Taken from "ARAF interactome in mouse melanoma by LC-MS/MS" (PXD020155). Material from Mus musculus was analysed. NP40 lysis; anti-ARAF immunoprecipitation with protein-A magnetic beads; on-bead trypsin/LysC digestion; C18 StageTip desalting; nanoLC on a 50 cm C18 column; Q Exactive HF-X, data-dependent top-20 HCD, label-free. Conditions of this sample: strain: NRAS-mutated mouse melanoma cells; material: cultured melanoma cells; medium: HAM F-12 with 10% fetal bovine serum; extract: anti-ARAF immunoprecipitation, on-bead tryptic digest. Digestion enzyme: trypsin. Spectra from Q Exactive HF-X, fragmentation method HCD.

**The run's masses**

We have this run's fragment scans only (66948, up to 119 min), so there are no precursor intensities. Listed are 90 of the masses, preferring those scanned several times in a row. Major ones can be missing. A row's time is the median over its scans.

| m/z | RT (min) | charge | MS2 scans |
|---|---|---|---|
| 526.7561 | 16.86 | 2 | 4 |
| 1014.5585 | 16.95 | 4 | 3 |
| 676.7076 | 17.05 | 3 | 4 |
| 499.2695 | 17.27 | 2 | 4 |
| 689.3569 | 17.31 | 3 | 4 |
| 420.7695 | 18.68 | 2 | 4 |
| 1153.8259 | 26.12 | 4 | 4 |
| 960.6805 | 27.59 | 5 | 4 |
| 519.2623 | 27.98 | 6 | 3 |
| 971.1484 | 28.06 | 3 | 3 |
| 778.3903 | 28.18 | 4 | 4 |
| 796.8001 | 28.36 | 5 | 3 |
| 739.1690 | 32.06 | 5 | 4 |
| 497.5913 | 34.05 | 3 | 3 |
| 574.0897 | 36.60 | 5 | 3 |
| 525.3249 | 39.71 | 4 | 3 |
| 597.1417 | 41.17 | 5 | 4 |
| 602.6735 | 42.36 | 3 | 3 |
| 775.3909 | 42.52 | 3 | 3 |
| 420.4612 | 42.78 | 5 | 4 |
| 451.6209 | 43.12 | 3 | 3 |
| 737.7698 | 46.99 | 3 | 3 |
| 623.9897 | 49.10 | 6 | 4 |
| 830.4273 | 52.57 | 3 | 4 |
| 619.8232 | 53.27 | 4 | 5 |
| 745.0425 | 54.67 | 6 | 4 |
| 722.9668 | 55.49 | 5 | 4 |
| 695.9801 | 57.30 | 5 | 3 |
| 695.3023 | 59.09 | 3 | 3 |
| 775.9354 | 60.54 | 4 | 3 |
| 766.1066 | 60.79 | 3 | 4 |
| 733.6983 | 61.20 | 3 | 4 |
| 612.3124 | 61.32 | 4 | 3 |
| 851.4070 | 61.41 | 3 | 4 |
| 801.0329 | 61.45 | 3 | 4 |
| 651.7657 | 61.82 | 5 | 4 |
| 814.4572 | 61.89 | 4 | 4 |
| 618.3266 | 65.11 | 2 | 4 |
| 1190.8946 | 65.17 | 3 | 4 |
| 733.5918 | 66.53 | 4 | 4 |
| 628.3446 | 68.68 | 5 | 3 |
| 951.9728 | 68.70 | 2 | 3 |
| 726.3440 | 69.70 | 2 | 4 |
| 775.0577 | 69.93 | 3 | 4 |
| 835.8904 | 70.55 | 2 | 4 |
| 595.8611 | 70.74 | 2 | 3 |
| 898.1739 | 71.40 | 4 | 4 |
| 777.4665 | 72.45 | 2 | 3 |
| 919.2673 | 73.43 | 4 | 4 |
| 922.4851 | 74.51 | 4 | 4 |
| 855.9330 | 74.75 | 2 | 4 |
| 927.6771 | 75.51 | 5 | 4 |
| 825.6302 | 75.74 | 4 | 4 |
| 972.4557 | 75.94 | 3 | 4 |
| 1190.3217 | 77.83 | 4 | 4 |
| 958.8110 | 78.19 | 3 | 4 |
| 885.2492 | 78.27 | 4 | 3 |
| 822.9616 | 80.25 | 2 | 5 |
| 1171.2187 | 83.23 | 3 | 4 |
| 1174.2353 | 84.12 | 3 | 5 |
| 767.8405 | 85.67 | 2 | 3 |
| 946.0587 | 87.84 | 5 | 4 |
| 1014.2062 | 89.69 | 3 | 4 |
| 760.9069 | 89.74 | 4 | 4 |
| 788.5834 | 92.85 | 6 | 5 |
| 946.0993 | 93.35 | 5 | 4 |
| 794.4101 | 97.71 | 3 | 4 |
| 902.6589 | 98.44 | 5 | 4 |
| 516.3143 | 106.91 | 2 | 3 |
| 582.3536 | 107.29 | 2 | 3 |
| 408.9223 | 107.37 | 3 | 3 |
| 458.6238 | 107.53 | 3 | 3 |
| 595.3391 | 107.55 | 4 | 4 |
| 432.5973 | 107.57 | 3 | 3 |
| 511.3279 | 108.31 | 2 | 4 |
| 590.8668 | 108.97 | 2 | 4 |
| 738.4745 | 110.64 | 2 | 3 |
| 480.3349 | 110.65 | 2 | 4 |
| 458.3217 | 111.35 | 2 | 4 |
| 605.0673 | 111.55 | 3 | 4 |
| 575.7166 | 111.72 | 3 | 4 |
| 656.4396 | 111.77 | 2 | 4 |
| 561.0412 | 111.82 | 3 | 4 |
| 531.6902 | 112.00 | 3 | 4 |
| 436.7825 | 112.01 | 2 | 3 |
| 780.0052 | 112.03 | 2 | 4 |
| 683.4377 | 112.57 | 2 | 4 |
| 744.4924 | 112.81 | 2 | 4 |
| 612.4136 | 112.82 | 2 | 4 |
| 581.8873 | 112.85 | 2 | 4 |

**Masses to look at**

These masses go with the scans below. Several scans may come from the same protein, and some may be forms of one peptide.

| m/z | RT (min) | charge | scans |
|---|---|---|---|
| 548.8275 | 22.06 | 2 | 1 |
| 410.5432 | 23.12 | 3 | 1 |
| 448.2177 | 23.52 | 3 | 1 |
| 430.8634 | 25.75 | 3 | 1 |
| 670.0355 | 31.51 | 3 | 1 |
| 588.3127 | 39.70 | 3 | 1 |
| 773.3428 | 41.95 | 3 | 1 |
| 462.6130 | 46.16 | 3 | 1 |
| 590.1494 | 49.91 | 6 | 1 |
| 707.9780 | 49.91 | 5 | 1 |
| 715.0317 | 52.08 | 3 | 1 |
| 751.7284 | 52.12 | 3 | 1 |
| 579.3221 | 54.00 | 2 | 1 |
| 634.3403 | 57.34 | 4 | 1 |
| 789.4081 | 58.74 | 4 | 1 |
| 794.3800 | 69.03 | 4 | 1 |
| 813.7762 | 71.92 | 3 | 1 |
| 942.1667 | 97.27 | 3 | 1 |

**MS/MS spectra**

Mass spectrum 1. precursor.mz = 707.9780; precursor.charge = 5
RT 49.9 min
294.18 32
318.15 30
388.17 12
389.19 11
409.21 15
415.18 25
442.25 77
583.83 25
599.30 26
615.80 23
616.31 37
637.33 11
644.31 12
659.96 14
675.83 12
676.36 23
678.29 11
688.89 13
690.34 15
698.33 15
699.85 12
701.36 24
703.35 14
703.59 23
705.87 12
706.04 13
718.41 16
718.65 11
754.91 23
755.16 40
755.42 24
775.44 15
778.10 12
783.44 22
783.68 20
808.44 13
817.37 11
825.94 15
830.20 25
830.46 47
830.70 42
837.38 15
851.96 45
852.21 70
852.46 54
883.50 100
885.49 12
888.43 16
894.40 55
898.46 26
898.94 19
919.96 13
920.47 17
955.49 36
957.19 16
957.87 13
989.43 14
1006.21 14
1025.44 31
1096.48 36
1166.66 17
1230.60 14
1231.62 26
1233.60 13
What each peak is: 883.50 = y7 | 442.25 = y7 2+ | 1166.66 = y10 +PSV | 583.83 = y10 2+ | 688.89 = y12 2+ +PL | 775.44 = y21 3+ | 957.19 = y27 3+ | 1006.21 = y28 3+ +F | 837.38 = b8-H2O | 894.40 = b9-H2O
Peptide: MSSTIFSTGGKDPLSANHSLKPLPSVPEEKKPR
Reliability: 0.60

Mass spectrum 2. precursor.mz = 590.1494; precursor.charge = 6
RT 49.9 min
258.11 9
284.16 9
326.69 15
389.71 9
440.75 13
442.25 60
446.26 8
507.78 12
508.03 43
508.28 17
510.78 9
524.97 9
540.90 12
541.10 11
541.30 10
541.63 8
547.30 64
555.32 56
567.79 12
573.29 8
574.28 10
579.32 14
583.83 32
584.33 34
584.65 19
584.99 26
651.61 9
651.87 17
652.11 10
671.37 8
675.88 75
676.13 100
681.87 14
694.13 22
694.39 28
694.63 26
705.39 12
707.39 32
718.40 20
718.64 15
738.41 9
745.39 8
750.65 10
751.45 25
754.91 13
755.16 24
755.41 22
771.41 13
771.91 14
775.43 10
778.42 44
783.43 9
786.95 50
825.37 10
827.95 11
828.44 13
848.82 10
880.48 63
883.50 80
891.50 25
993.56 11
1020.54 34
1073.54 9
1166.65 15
What each peak is: 883.50 = y7 | 442.25 = y7 2+ | 1166.65 = y10 +PSV | 583.83 = y10 2+ | 705.39 = y19 3+ | 775.43 = y21 3+ +PL | 584.33 = y10 2+ M+1
Peptide: MSSTIFSTGGKDPLSANHSLKPLPSVPEEKKPR
Reliability: 0.60

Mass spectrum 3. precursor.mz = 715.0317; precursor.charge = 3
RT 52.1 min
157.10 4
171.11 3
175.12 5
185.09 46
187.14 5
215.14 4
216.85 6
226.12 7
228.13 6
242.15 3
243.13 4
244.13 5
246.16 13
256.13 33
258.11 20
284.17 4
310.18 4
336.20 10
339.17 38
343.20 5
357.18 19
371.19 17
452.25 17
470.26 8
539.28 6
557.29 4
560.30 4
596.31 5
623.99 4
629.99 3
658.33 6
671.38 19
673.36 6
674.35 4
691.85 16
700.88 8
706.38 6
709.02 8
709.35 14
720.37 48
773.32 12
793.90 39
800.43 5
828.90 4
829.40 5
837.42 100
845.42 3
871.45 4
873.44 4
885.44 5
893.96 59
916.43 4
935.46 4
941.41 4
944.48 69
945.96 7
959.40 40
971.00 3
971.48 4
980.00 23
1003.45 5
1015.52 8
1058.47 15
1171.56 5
What each peak is: 175.12 = y1 +R | 246.16 = y2 +A | 671.38 = y6 | 336.20 = y6 2+ | 800.43 = y7 +E | 691.85 = y12 2+ | 720.37 = y13 2+ +G | 793.90 = y14 2+ +F | 837.42 = y15 2+ +S | 893.96 = y16 2+ +L | 944.48 = y17 2+ +T | 629.99 = y17 3+ | 980.00 = y18 2+ +A | 1015.52 = y19 2+ +A | 185.09 = b2 +[+42.0106]-AA | 256.13 = b3 +A | 357.18 = b4 +T | 470.26 = b5 +L | 557.29 = b6 +S | 828.90 = y15-NH3 2+ | 885.44 = y16-NH3 2+ | 971.00 = y18-H2O 2+ | 971.48 = y18-NH3 2+ | 339.17 = b4-H2O | 452.25 = b5-H2O | 539.28 = b6-H2O | 157.10 = a2 | 228.13 = a3 | 709.02 = precursor-H2O 3+ | 709.35 = precursor-NH3 3+ | 187.14 = internal TL-CO | 215.14 = internal TL | 226.12 = internal AAT-H2O | 244.13 = internal AAT | 829.40 = y15-NH3 2+ M+1
Peptide: [+42.0106]-AAATLSFGPEREAEPAKEAR
Reliability: 0.99

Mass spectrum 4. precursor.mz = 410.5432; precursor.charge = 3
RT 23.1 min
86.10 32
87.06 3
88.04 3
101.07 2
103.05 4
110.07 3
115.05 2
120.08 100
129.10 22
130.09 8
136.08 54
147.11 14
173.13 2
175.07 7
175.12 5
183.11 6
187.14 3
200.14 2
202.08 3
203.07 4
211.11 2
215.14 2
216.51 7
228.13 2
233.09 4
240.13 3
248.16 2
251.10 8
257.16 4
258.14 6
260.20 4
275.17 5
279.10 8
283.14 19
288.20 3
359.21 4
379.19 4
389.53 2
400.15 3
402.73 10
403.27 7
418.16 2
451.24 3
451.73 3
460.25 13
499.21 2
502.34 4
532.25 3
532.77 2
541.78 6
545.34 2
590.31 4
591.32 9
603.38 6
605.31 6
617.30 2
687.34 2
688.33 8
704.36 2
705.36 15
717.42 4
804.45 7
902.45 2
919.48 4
What each peak is: 147.11 = y1 +K | 275.17 = y2 +Q | 403.27 = y3 +K | 502.34 = y4 +V | 603.38 = y5 +T | 717.42 = y6 +N | 359.21 = y6 2+ | 804.45 = y7 +S | 402.73 = y7 2+ | 919.48 = y8 +D | 460.25 = y8 2+ | 541.78 = y9 2+ +Y | 129.10 = y1-H2O | 130.09 = y1-NH3 | 257.16 = y2-H2O | 258.14 = y2-NH3 | 902.45 = y8-NH3 | 451.24 = y8-H2O 2+ | 451.73 = y8-NH3 2+ | 532.77 = y9-H2O 2+ | 283.14 = a2 | 175.07 = internal DS-CO | 202.08 = internal SN | 203.07 = internal DS | 251.10 = internal YD-CO | 279.10 = internal YD | 418.16 = internal DSNT | 87.06 = immonium N | 88.04 = immonium D | 101.07 = immonium Q | 120.08 = immonium F | 136.08 = immonium Y
Peptide: FYDSNTVKQK
Reliability: 0.99

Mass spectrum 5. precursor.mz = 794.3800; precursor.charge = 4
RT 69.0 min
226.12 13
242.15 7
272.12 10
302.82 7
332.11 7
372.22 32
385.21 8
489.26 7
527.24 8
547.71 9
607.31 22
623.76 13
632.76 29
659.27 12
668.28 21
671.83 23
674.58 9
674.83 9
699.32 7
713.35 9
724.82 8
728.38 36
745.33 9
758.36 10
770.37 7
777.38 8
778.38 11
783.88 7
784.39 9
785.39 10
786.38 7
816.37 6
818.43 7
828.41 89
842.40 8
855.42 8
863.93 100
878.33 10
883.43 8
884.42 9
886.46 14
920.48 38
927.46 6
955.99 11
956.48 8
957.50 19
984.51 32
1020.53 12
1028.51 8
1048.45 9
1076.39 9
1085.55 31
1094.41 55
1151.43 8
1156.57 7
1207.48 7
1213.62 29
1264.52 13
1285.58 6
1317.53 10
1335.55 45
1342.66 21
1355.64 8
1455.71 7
What each peak is: 372.22 = y3 +PQK | 758.36 = y6 +EQE | 886.46 = y7 +K | 957.50 = y8 +A | 1085.55 = y10 +GA | 1213.62 = y12 +GA | 607.31 = y12 2+ | 1342.66 = y13 +E | 671.83 = y13 2+ | 728.38 = y14 2+ +I | 828.41 = y16 2+ +AE | 863.93 = y17 2+ +A | 920.48 = y18 2+ +L | 955.99 = y19 2+ +A | 984.51 = y20 2+ +G | 332.11 = b3 +SED | 878.33 = b8 | 1094.41 = b10 +TD | 547.71 = b10 2+ | 1207.48 = b11 +L | 1264.52 = b12 +G | 632.76 = b12 2+ | 1335.55 = b13 +A | 668.28 = b13 2+ | 724.82 = b14 2+ +L | 783.88 = y15-H2O 2+ | 784.39 = y15-NH3 2+ | 855.42 = y17-NH3 2+ | 1076.39 = b10-H2O | 623.76 = b12-H2O 2+ | 1317.53 = b13-H2O | 659.27 = b13-H2O 2+ | 226.12 = internal PQ | 242.15 = internal LGA | 272.12 = internal AAE | 385.21 = internal LAAE
Peptide: SEDSTKDDTDLGALAAEIEGAGAAKEQEPQK
Reliability: 0.99

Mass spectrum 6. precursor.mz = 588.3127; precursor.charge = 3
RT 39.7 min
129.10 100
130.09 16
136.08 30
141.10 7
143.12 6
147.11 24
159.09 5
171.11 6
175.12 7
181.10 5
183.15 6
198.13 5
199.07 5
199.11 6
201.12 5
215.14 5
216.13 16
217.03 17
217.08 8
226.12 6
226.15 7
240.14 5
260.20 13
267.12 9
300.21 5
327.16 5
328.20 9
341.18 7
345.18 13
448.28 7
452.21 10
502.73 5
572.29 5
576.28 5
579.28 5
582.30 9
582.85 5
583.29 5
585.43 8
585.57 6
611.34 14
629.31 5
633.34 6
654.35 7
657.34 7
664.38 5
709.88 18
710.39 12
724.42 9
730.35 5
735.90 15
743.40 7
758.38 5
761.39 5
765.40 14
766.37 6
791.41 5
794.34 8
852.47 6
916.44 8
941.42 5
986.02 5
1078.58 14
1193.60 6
What each peak is: 147.11 = y1 +K | 260.20 = y2 +L | 448.28 = y4 +ST | 611.34 = y5 +Y | 724.42 = y6 +L | 852.47 = y7 +Q | 1078.58 = y9 +PE | 1193.60 = y10 +D | 709.88 = y12 2+ +PK | 216.13 = b2 +SK | 345.18 = b3 +E | 129.10 = y1-H2O | 130.09 = y1-NH3 | 765.40 = y13-H2O 2+ | 198.13 = b2-H2O | 199.11 = b2-NH3 | 327.16 = b3-H2O | 582.30 = precursor-H2O 3+ | 341.18 = internal PKD | 136.08 = immonium Y
Peptide: SKEPKDPEQLYSTLK
Reliability: 0.99

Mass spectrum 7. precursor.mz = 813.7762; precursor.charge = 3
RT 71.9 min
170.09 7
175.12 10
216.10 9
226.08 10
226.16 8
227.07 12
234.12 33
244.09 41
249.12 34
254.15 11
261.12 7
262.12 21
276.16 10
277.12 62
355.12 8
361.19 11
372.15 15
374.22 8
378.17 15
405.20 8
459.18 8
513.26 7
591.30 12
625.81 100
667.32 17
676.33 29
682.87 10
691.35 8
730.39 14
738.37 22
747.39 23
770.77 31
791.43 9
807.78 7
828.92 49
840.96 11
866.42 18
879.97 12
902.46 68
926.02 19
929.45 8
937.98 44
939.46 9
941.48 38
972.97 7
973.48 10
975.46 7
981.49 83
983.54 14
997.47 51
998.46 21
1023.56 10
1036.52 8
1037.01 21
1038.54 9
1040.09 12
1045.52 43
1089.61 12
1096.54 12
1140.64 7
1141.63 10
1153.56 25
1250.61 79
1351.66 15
What each peak is: 791.43 = y14 2+ | 840.96 = y15 2+ +V | 926.02 = y17 2+ +GI | 1040.09 = y19 2+ +DI | 1089.61 = y20 2+ +V | 262.12 = b2 +NF | 361.19 = b3 +V | 459.18 = b4-NH3 | 1141.63 = b11-H2O | 234.12 = a2 | 807.78 = precursor-H2O 3+
Peptide: NFVDIGIVTSIEINHKQVDVAK
Reliability: 0.60
Likely co-fragmented peptide: FETPGVMQFSVEEK (2+), giving 276.16 = y2 | 277.12 = b2 | 378.17 = b3 | 405.20 = y3 | 591.30 = y5 | 738.37 = y6 | 866.42 = y7 | 997.47 = y8 | 1096.54 = y9 | 1153.56 = y10 | 1250.61 = y11 | 1351.66 = y12

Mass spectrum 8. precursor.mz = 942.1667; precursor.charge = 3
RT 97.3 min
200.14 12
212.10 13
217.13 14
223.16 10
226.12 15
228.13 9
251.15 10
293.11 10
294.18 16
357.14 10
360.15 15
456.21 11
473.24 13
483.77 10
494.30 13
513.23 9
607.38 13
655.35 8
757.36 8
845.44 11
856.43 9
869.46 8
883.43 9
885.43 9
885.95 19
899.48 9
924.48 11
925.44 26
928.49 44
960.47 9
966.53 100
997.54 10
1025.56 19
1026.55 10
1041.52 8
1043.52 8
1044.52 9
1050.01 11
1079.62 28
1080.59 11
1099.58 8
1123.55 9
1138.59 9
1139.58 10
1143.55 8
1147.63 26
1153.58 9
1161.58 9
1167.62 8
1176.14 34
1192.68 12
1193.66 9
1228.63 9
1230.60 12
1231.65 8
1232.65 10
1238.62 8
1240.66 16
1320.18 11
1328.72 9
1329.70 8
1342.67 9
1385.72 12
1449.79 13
What each peak is: 294.18 = y2 +FK | 494.30 = y4 +SI | 607.38 = y5 +L | 869.46 = y7 +FD | 966.53 = y8 +P | 483.77 = y8 2+ | 1079.62 = y9 +L | 1449.79 = y12 +EQL | 1025.56 = y18 2+ | 1147.63 = y20 2+ +PF | 1176.14 = y21 2+ +G | 1240.66 = y22 2+ +E | 1167.62 = y21-NH3 2+ | 1231.65 = y22-H2O 2+ | 226.12 = b3-H2O | 456.21 = b5-H2O | 513.23 = b6-H2O | 757.36 = b8-H2O | 1043.52 = b20-NH3 2+ | 200.14 = internal NI-CO | 228.13 = internal NI | 360.15 = internal PFD | 473.24 = internal LPFD
Peptide: VSGTEGPFGTSNIKEQLLPFDLSIFK
Reliability: 0.90

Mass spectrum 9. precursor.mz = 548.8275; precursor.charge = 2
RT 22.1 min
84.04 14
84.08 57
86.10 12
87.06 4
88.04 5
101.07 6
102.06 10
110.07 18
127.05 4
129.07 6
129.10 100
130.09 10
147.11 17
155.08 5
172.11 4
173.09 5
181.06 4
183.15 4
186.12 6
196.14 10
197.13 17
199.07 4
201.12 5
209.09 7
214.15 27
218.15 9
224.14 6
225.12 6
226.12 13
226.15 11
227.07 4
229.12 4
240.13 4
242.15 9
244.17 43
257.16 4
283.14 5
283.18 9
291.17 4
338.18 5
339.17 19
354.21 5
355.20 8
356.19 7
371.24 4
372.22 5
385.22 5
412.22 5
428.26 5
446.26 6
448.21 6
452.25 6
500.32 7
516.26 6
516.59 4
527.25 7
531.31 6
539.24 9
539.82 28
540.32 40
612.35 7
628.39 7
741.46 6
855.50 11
What each peak is: 147.11 = y1 +K | 244.17 = y2 +P | 372.22 = y3 +Q | 500.32 = y4 +K | 741.46 = y6 +LQ | 371.24 = y6 2+ | 855.50 = y7 +N | 428.26 = y7 2+ | 242.15 = b2 +QI | 356.19 = b3 +N | 129.10 = y1-H2O | 130.09 = y1-NH3 | 226.15 = y2-H2O | 355.20 = y3-NH3 | 224.14 = b2-H2O | 225.12 = b2-NH3 | 338.18 = b3-H2O | 339.17 = b3-NH3 | 452.25 = b4-NH3 | 354.21 = b6-H2O 2+ | 101.07 = a1 | 214.15 = a2 | 539.82 = precursor-H2O 2+ | 540.32 = precursor-NH3 2+ | 226.12 = internal QP | 257.16 = internal QK | 385.22 = internal QKQ | 84.04 = immonium Q-NH3 | 84.08 = immonium K-NH3 | 86.10 = immonium L/I | 87.06 = immonium N
Peptide: QINLQKQPK
Reliability: 0.99

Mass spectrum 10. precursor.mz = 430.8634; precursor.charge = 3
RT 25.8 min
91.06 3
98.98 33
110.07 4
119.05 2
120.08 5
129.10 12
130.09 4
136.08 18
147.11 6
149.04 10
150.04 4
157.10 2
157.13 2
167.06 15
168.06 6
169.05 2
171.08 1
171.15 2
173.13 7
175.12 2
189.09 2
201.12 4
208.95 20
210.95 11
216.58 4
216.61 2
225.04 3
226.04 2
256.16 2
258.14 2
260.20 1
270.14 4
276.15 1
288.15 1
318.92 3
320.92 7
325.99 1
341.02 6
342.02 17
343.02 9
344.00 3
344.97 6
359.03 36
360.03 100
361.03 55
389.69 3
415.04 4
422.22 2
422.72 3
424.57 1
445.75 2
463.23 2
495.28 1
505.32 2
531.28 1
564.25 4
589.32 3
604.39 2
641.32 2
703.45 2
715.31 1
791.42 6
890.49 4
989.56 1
What each peak is: 147.11 = y1 +K | 276.15 = y2 +E | 641.32 = y5 +DLH | 389.69 = y6 2+ +H | 463.23 = y7 2+ +F | 564.25 = y9 2+ +SD | 129.10 = y1-H2O | 130.09 = y1-NH3 | 258.14 = y2-H2O | 110.07 = immonium H | 120.08 = immonium F | 136.08 = immonium Y
Peptide: YSDFHDLHEK
Reliability: 0.90

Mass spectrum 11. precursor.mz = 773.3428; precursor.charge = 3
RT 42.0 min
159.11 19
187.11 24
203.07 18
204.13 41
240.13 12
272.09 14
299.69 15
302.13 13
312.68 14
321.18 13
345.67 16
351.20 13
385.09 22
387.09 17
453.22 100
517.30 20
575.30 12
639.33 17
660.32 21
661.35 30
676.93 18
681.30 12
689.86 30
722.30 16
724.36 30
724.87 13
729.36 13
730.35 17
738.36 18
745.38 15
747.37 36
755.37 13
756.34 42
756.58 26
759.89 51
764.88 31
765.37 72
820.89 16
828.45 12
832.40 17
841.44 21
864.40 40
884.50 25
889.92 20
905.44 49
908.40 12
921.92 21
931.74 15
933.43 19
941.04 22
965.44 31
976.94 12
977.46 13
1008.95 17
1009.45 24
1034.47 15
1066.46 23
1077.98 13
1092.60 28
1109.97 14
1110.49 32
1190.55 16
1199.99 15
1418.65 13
What each peak is: 204.13 = y2 +GK | 351.20 = y3 +F | 240.13 = y5 2+ +GA | 575.30 = y12 2+ | 639.33 = y14 2+ +GA | 689.86 = y15 2+ +T | 747.37 = y16 2+ +D | 820.89 = y17 2+ +M[+15.9949] | 864.40 = y18 2+ +S | 921.92 = y19 2+ +D | 965.44 = y20 2+ +S | 1008.95 = y21 2+ +S | 1066.46 = y22 2+ +D | 187.11 = b2 +VS | 302.13 = b3 +D | 738.36 = y16-H2O 2+ | 832.40 = y18-CH4SO 2+ | 889.92 = y19-CH4SO 2+ | 933.43 = y20-CH4SO 2+ | 976.94 = y21-CH4SO 2+ | 1034.47 = y22-CH4SO 2+ | 159.11 = a2 | 1009.45 = y21 2+ M+1
Peptide: VSDSSDSM[+15.9949]DTGAGSIREAGGAFGK
Reliability: 0.99

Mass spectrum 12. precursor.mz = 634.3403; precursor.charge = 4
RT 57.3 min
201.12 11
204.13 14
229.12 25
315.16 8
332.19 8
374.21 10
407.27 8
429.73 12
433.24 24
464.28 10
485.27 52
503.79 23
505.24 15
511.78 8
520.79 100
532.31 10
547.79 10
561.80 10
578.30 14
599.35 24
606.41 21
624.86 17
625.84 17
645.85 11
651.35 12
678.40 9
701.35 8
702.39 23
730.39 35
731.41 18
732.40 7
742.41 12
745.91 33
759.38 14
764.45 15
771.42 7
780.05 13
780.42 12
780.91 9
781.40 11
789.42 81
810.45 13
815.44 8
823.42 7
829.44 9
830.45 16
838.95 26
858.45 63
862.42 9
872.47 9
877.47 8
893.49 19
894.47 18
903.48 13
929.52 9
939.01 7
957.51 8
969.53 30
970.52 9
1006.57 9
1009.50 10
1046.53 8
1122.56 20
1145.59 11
What each peak is: 204.13 = y2 +GK | 332.19 = y3 +Q | 433.24 = y4 +T | 532.31 = y5 +V | 645.85 = y11 2+ | 702.39 = y12 2+ +L | 745.91 = y13 2+ +S | 789.42 = y14 2+ +S | 838.95 = y15 2+ +V | 229.12 = b2 +VE | 599.35 = b5 +RLT | 730.39 = b6 +M | 858.45 = b7 +Q | 429.73 = b7 2+ | 829.44 = b14 2+ | 315.16 = y3-NH3 | 1145.59 = y10-NH3 | 780.91 = y14-NH3 2+ | 894.47 = y16-NH3 2+ | 201.12 = a2 | 830.45 = a7
Peptide: VERLTMQVSSLQREPFTVTQGK
Reliability: 0.99
Likely co-fragmented peptide: FDIEIGRGSFK (2+), giving 651.35 = y6 | 764.45 = y7 | 893.49 = y8 | 1006.57 = y9 | 1122.56 = b10

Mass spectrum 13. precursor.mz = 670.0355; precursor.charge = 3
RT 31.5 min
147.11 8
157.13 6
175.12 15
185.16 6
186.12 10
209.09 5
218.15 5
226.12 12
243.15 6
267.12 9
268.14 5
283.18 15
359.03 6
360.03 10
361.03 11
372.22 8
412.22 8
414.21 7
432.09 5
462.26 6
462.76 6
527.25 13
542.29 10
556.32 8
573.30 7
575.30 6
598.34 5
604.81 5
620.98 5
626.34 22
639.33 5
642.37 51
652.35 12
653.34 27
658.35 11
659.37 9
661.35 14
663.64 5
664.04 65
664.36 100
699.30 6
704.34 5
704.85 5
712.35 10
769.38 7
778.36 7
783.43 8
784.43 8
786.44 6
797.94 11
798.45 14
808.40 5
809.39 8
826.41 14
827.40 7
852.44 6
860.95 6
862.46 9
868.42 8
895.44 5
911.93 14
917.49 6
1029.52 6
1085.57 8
What each peak is: 175.12 = y1 +R | 1085.57 = y9 | 797.94 = y13 2+ | 862.46 = y14 2+ +E | 414.21 = b3 +QRE | 639.33 = b5 +PQ | 462.26 = b7 2+ +KR | 575.30 = b9 2+ +PE | 704.34 = b11 2+ +EE | 860.95 = b14 2+ +VLT | 917.49 = b15 2+ +L | 372.22 = y3-NH3 | 186.12 = y3-H2O 2+ | 268.14 = b2-NH3 | 852.44 = b14-NH3 2+ | 664.04 = precursor-H2O 3+ | 664.36 = precursor-NH3 3+ | 462.76 = b7 2+ M+1 | 704.85 = b11 2+ M+1 | 798.45 = y13 2+ M+1
Peptide: QREPQKRPEEEVLTLR
Reliability: 0.99

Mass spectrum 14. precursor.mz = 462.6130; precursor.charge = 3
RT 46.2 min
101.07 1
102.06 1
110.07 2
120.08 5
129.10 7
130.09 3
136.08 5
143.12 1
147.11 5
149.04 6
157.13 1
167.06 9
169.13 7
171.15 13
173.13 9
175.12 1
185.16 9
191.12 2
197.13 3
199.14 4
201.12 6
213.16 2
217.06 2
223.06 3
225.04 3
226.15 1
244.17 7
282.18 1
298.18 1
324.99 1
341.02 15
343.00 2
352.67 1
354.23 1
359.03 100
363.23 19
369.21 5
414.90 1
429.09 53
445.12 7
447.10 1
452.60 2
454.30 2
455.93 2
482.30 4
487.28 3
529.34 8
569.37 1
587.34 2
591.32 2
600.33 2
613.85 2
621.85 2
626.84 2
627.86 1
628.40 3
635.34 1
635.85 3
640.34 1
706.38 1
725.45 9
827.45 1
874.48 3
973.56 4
What each peak is: 147.11 = y1 +K | 874.48 = y7 | 973.56 = y8 +V | 487.28 = y8 2+ | 587.34 = y10 2+ +TV | 213.16 = b2 +LV | 129.10 = y1-H2O | 130.09 = y1-NH3 | 185.16 = a2 | 102.06 = immonium E
Peptide: LVTVVEEKELVK
Reliability: 0.90

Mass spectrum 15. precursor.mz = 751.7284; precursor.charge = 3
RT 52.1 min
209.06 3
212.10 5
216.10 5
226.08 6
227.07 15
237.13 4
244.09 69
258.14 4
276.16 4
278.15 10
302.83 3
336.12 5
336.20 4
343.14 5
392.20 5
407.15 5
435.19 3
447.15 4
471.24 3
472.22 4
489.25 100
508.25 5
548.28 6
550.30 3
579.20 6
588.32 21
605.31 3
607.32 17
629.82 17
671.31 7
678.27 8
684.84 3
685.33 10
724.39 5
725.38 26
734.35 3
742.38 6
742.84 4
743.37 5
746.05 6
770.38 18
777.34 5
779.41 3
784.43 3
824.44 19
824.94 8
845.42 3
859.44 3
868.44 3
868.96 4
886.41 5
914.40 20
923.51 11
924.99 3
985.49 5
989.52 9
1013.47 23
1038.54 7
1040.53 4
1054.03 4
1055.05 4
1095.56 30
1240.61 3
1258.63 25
What each peak is: 276.16 = y2 +EK | 605.31 = y5 +SLE | 1240.61 = y10 | 742.38 = y12 2+ +RS | 824.94 = b14 2+ | 868.44 = b15 2+ +S | 924.99 = b16 2+ +L | 989.52 = b17 2+ +E | 1054.03 = b18 2+ +E | 258.14 = y2-H2O | 1040.53 = y18-NH3 2+ | 859.44 = b15-H2O 2+ | 746.05 = precursor-NH3 3+
Peptide: RQPPPPPRSPFYLDSLEEK
Reliability: 0.90

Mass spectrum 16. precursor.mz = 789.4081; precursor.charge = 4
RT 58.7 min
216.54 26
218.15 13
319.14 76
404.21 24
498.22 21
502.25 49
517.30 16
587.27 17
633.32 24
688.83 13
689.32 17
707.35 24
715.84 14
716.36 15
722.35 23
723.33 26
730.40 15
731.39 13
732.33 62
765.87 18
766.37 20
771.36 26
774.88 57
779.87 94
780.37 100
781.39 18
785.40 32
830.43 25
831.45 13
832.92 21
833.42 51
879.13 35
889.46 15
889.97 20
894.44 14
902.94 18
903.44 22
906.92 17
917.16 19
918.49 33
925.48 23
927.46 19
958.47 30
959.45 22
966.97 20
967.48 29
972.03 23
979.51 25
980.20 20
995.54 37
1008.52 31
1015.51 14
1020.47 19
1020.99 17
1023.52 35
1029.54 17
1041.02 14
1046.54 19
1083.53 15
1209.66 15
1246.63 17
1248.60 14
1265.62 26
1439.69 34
What each peak is: 502.25 = y4 | 785.40 = y7 +PSV | 995.54 = y9 +PL | 972.03 = y18 2+ | 1029.54 = y19 2+ +D | 879.13 = y25 3+ | 979.51 = y28 3+ +STI | 1008.52 = y29 3+ +S
Peptide: MSSTIFSTGGKDPLSANHSLKPLPSVPEEK
Reliability: 0.90

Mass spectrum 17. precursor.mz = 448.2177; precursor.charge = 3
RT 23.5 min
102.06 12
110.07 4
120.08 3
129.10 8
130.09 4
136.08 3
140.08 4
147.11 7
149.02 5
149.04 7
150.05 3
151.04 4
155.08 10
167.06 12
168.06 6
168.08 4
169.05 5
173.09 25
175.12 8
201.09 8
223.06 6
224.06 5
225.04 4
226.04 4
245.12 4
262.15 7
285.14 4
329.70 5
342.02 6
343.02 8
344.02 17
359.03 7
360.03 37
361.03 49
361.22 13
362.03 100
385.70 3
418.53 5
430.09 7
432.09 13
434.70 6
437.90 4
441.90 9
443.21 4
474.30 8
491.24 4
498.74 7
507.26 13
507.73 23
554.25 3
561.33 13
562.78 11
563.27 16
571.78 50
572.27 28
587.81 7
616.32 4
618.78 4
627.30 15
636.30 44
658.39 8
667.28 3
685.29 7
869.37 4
What each peak is: 147.11 = y1 +K | 507.26 = y7 2+ | 571.78 = y8 2+ +E | 636.30 = y9 2+ +E | 201.09 = b2 +AE | 129.10 = y1-H2O | 130.09 = y1-NH3 | 562.78 = y8-H2O 2+ | 563.27 = y8-NH3 2+ | 627.30 = y9-H2O 2+ | 173.09 = a2 | 102.06 = immonium E | 120.08 = immonium F | 136.08 = immonium Y
Peptide: AEEDRYFREK
Reliability: 0.90

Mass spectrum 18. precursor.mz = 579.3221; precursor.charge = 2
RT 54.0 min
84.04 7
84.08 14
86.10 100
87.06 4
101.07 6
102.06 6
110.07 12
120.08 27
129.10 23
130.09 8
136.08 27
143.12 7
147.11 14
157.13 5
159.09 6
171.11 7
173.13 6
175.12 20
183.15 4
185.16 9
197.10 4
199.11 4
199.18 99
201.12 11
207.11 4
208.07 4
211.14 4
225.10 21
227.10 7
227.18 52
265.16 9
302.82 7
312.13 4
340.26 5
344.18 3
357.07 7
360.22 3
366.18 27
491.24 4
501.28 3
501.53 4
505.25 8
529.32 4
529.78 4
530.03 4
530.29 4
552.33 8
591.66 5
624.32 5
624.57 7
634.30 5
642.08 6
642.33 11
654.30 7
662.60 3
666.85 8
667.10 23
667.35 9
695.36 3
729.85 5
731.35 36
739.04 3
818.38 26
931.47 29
What each peak is: 175.12 = y1 +R | 505.25 = y4 +MQA | 634.30 = y5 +E | 731.35 = y6 +P | 366.18 = y6 2+ | 818.38 = y7 +S | 931.47 = y8 +L | 227.18 = b2 +LI | 340.26 = b3 +L | 199.18 = a2 | 173.13 = internal LS-CO | 199.11 = internal PE-CO | 201.12 = internal LS | 227.10 = internal PE | 84.04 = immonium E-H2O | 86.10 = immonium L/I | 101.07 = immonium Q | 102.06 = immonium E
Peptide: LILSPEMQAR
Reliability: 0.99

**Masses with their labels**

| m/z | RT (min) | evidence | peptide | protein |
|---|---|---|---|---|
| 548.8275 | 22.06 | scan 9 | QINLQKQPK | Pak2 |
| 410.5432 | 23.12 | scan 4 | FYDSNTVKQK | Pak2 |
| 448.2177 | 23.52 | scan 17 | AEEDRYFREK | Atp5if1 |
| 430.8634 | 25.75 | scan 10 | YSDFHDLHEK | Nisch |
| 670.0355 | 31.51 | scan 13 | QREPQKRPEEEVLTLR | Eif5b |
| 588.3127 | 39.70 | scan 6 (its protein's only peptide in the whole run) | SKEPKDPEQLYSTLK | Kat2b (rests on one peptide) |
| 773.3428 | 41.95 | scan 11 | VSDSSDSM[+15.9949]DTGAGSIREAGGAFGK | Atp5if1 |
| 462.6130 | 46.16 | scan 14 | LVTVVEEKELVK | Srcap |
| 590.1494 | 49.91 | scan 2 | MSSTIFSTGGKDPLSANHSLKPLPSVPEEKKPR (uncertain) | Pak2, if the peptide is right |
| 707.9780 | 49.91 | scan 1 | MSSTIFSTGGKDPLSANHSLKPLPSVPEEKKPR (uncertain) | Pak2, if the peptide is right |
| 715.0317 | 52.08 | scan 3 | [+42.0106]-AAATLSFGPEREAEPAKEAR | Nisch |
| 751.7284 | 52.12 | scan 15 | RQPPPPPRSPFYLDSLEEK | Srcap |
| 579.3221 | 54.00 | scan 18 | LILSPEMQAR | Srcap |
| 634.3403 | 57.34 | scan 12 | VERLTMQVSSLQREPFTVTQGK | Dek |
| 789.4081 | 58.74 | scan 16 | MSSTIFSTGGKDPLSANHSLKPLPSVPEEK | Pak2 |
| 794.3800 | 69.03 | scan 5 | SEDSTKDDTDLGALAAEIEGAGAAKEQEPQK | Eif5b |
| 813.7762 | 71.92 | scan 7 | NFVDIGIVTSIEINHKQVDVAK (uncertain) | Eif5b, if the peptide is right |
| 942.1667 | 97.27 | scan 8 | VSGTEGPFGTSNIKEQLLPFDLSIFK | Nisch |

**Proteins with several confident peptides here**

- Scans 3, 8 and 10: 3 peptides of Nischarin (Nisch, Q80TM9). These scans cover residues 2-21, 51-60 and 193-218 of its 1593 residues.
- Scans 4, 9 and 16: 3 peptides of Serine/threonine-protein kinase PAK 2 (Pak2, Q8CIN4). These scans cover residues 18-47, 129-138 and 279-287 of its 524 residues. Scans 1 and 2 may belong here too.
- Scans 5 and 13: 2 peptides of Eukaryotic translation initiation factor 5B (Eif5b, Q05D44). These scans cover residues 9-39 and 270-285 of its 1216 residues. Scan 7 may belong here too.
- Scans 11 and 17: 2 peptides of ATPase inhibitor, mitochondrial (Atp5if1, O35143). These scans cover residues 26-49 and 53-62 of its 106 residues.
- Scans 14, 15 and 18: 3 peptides of Snf2-related CREBBP activator protein (Srcap, A0A087WQ44). These scans cover residues 1181-1190, 1874-1892 and 2800-2811 of its 3271 residues.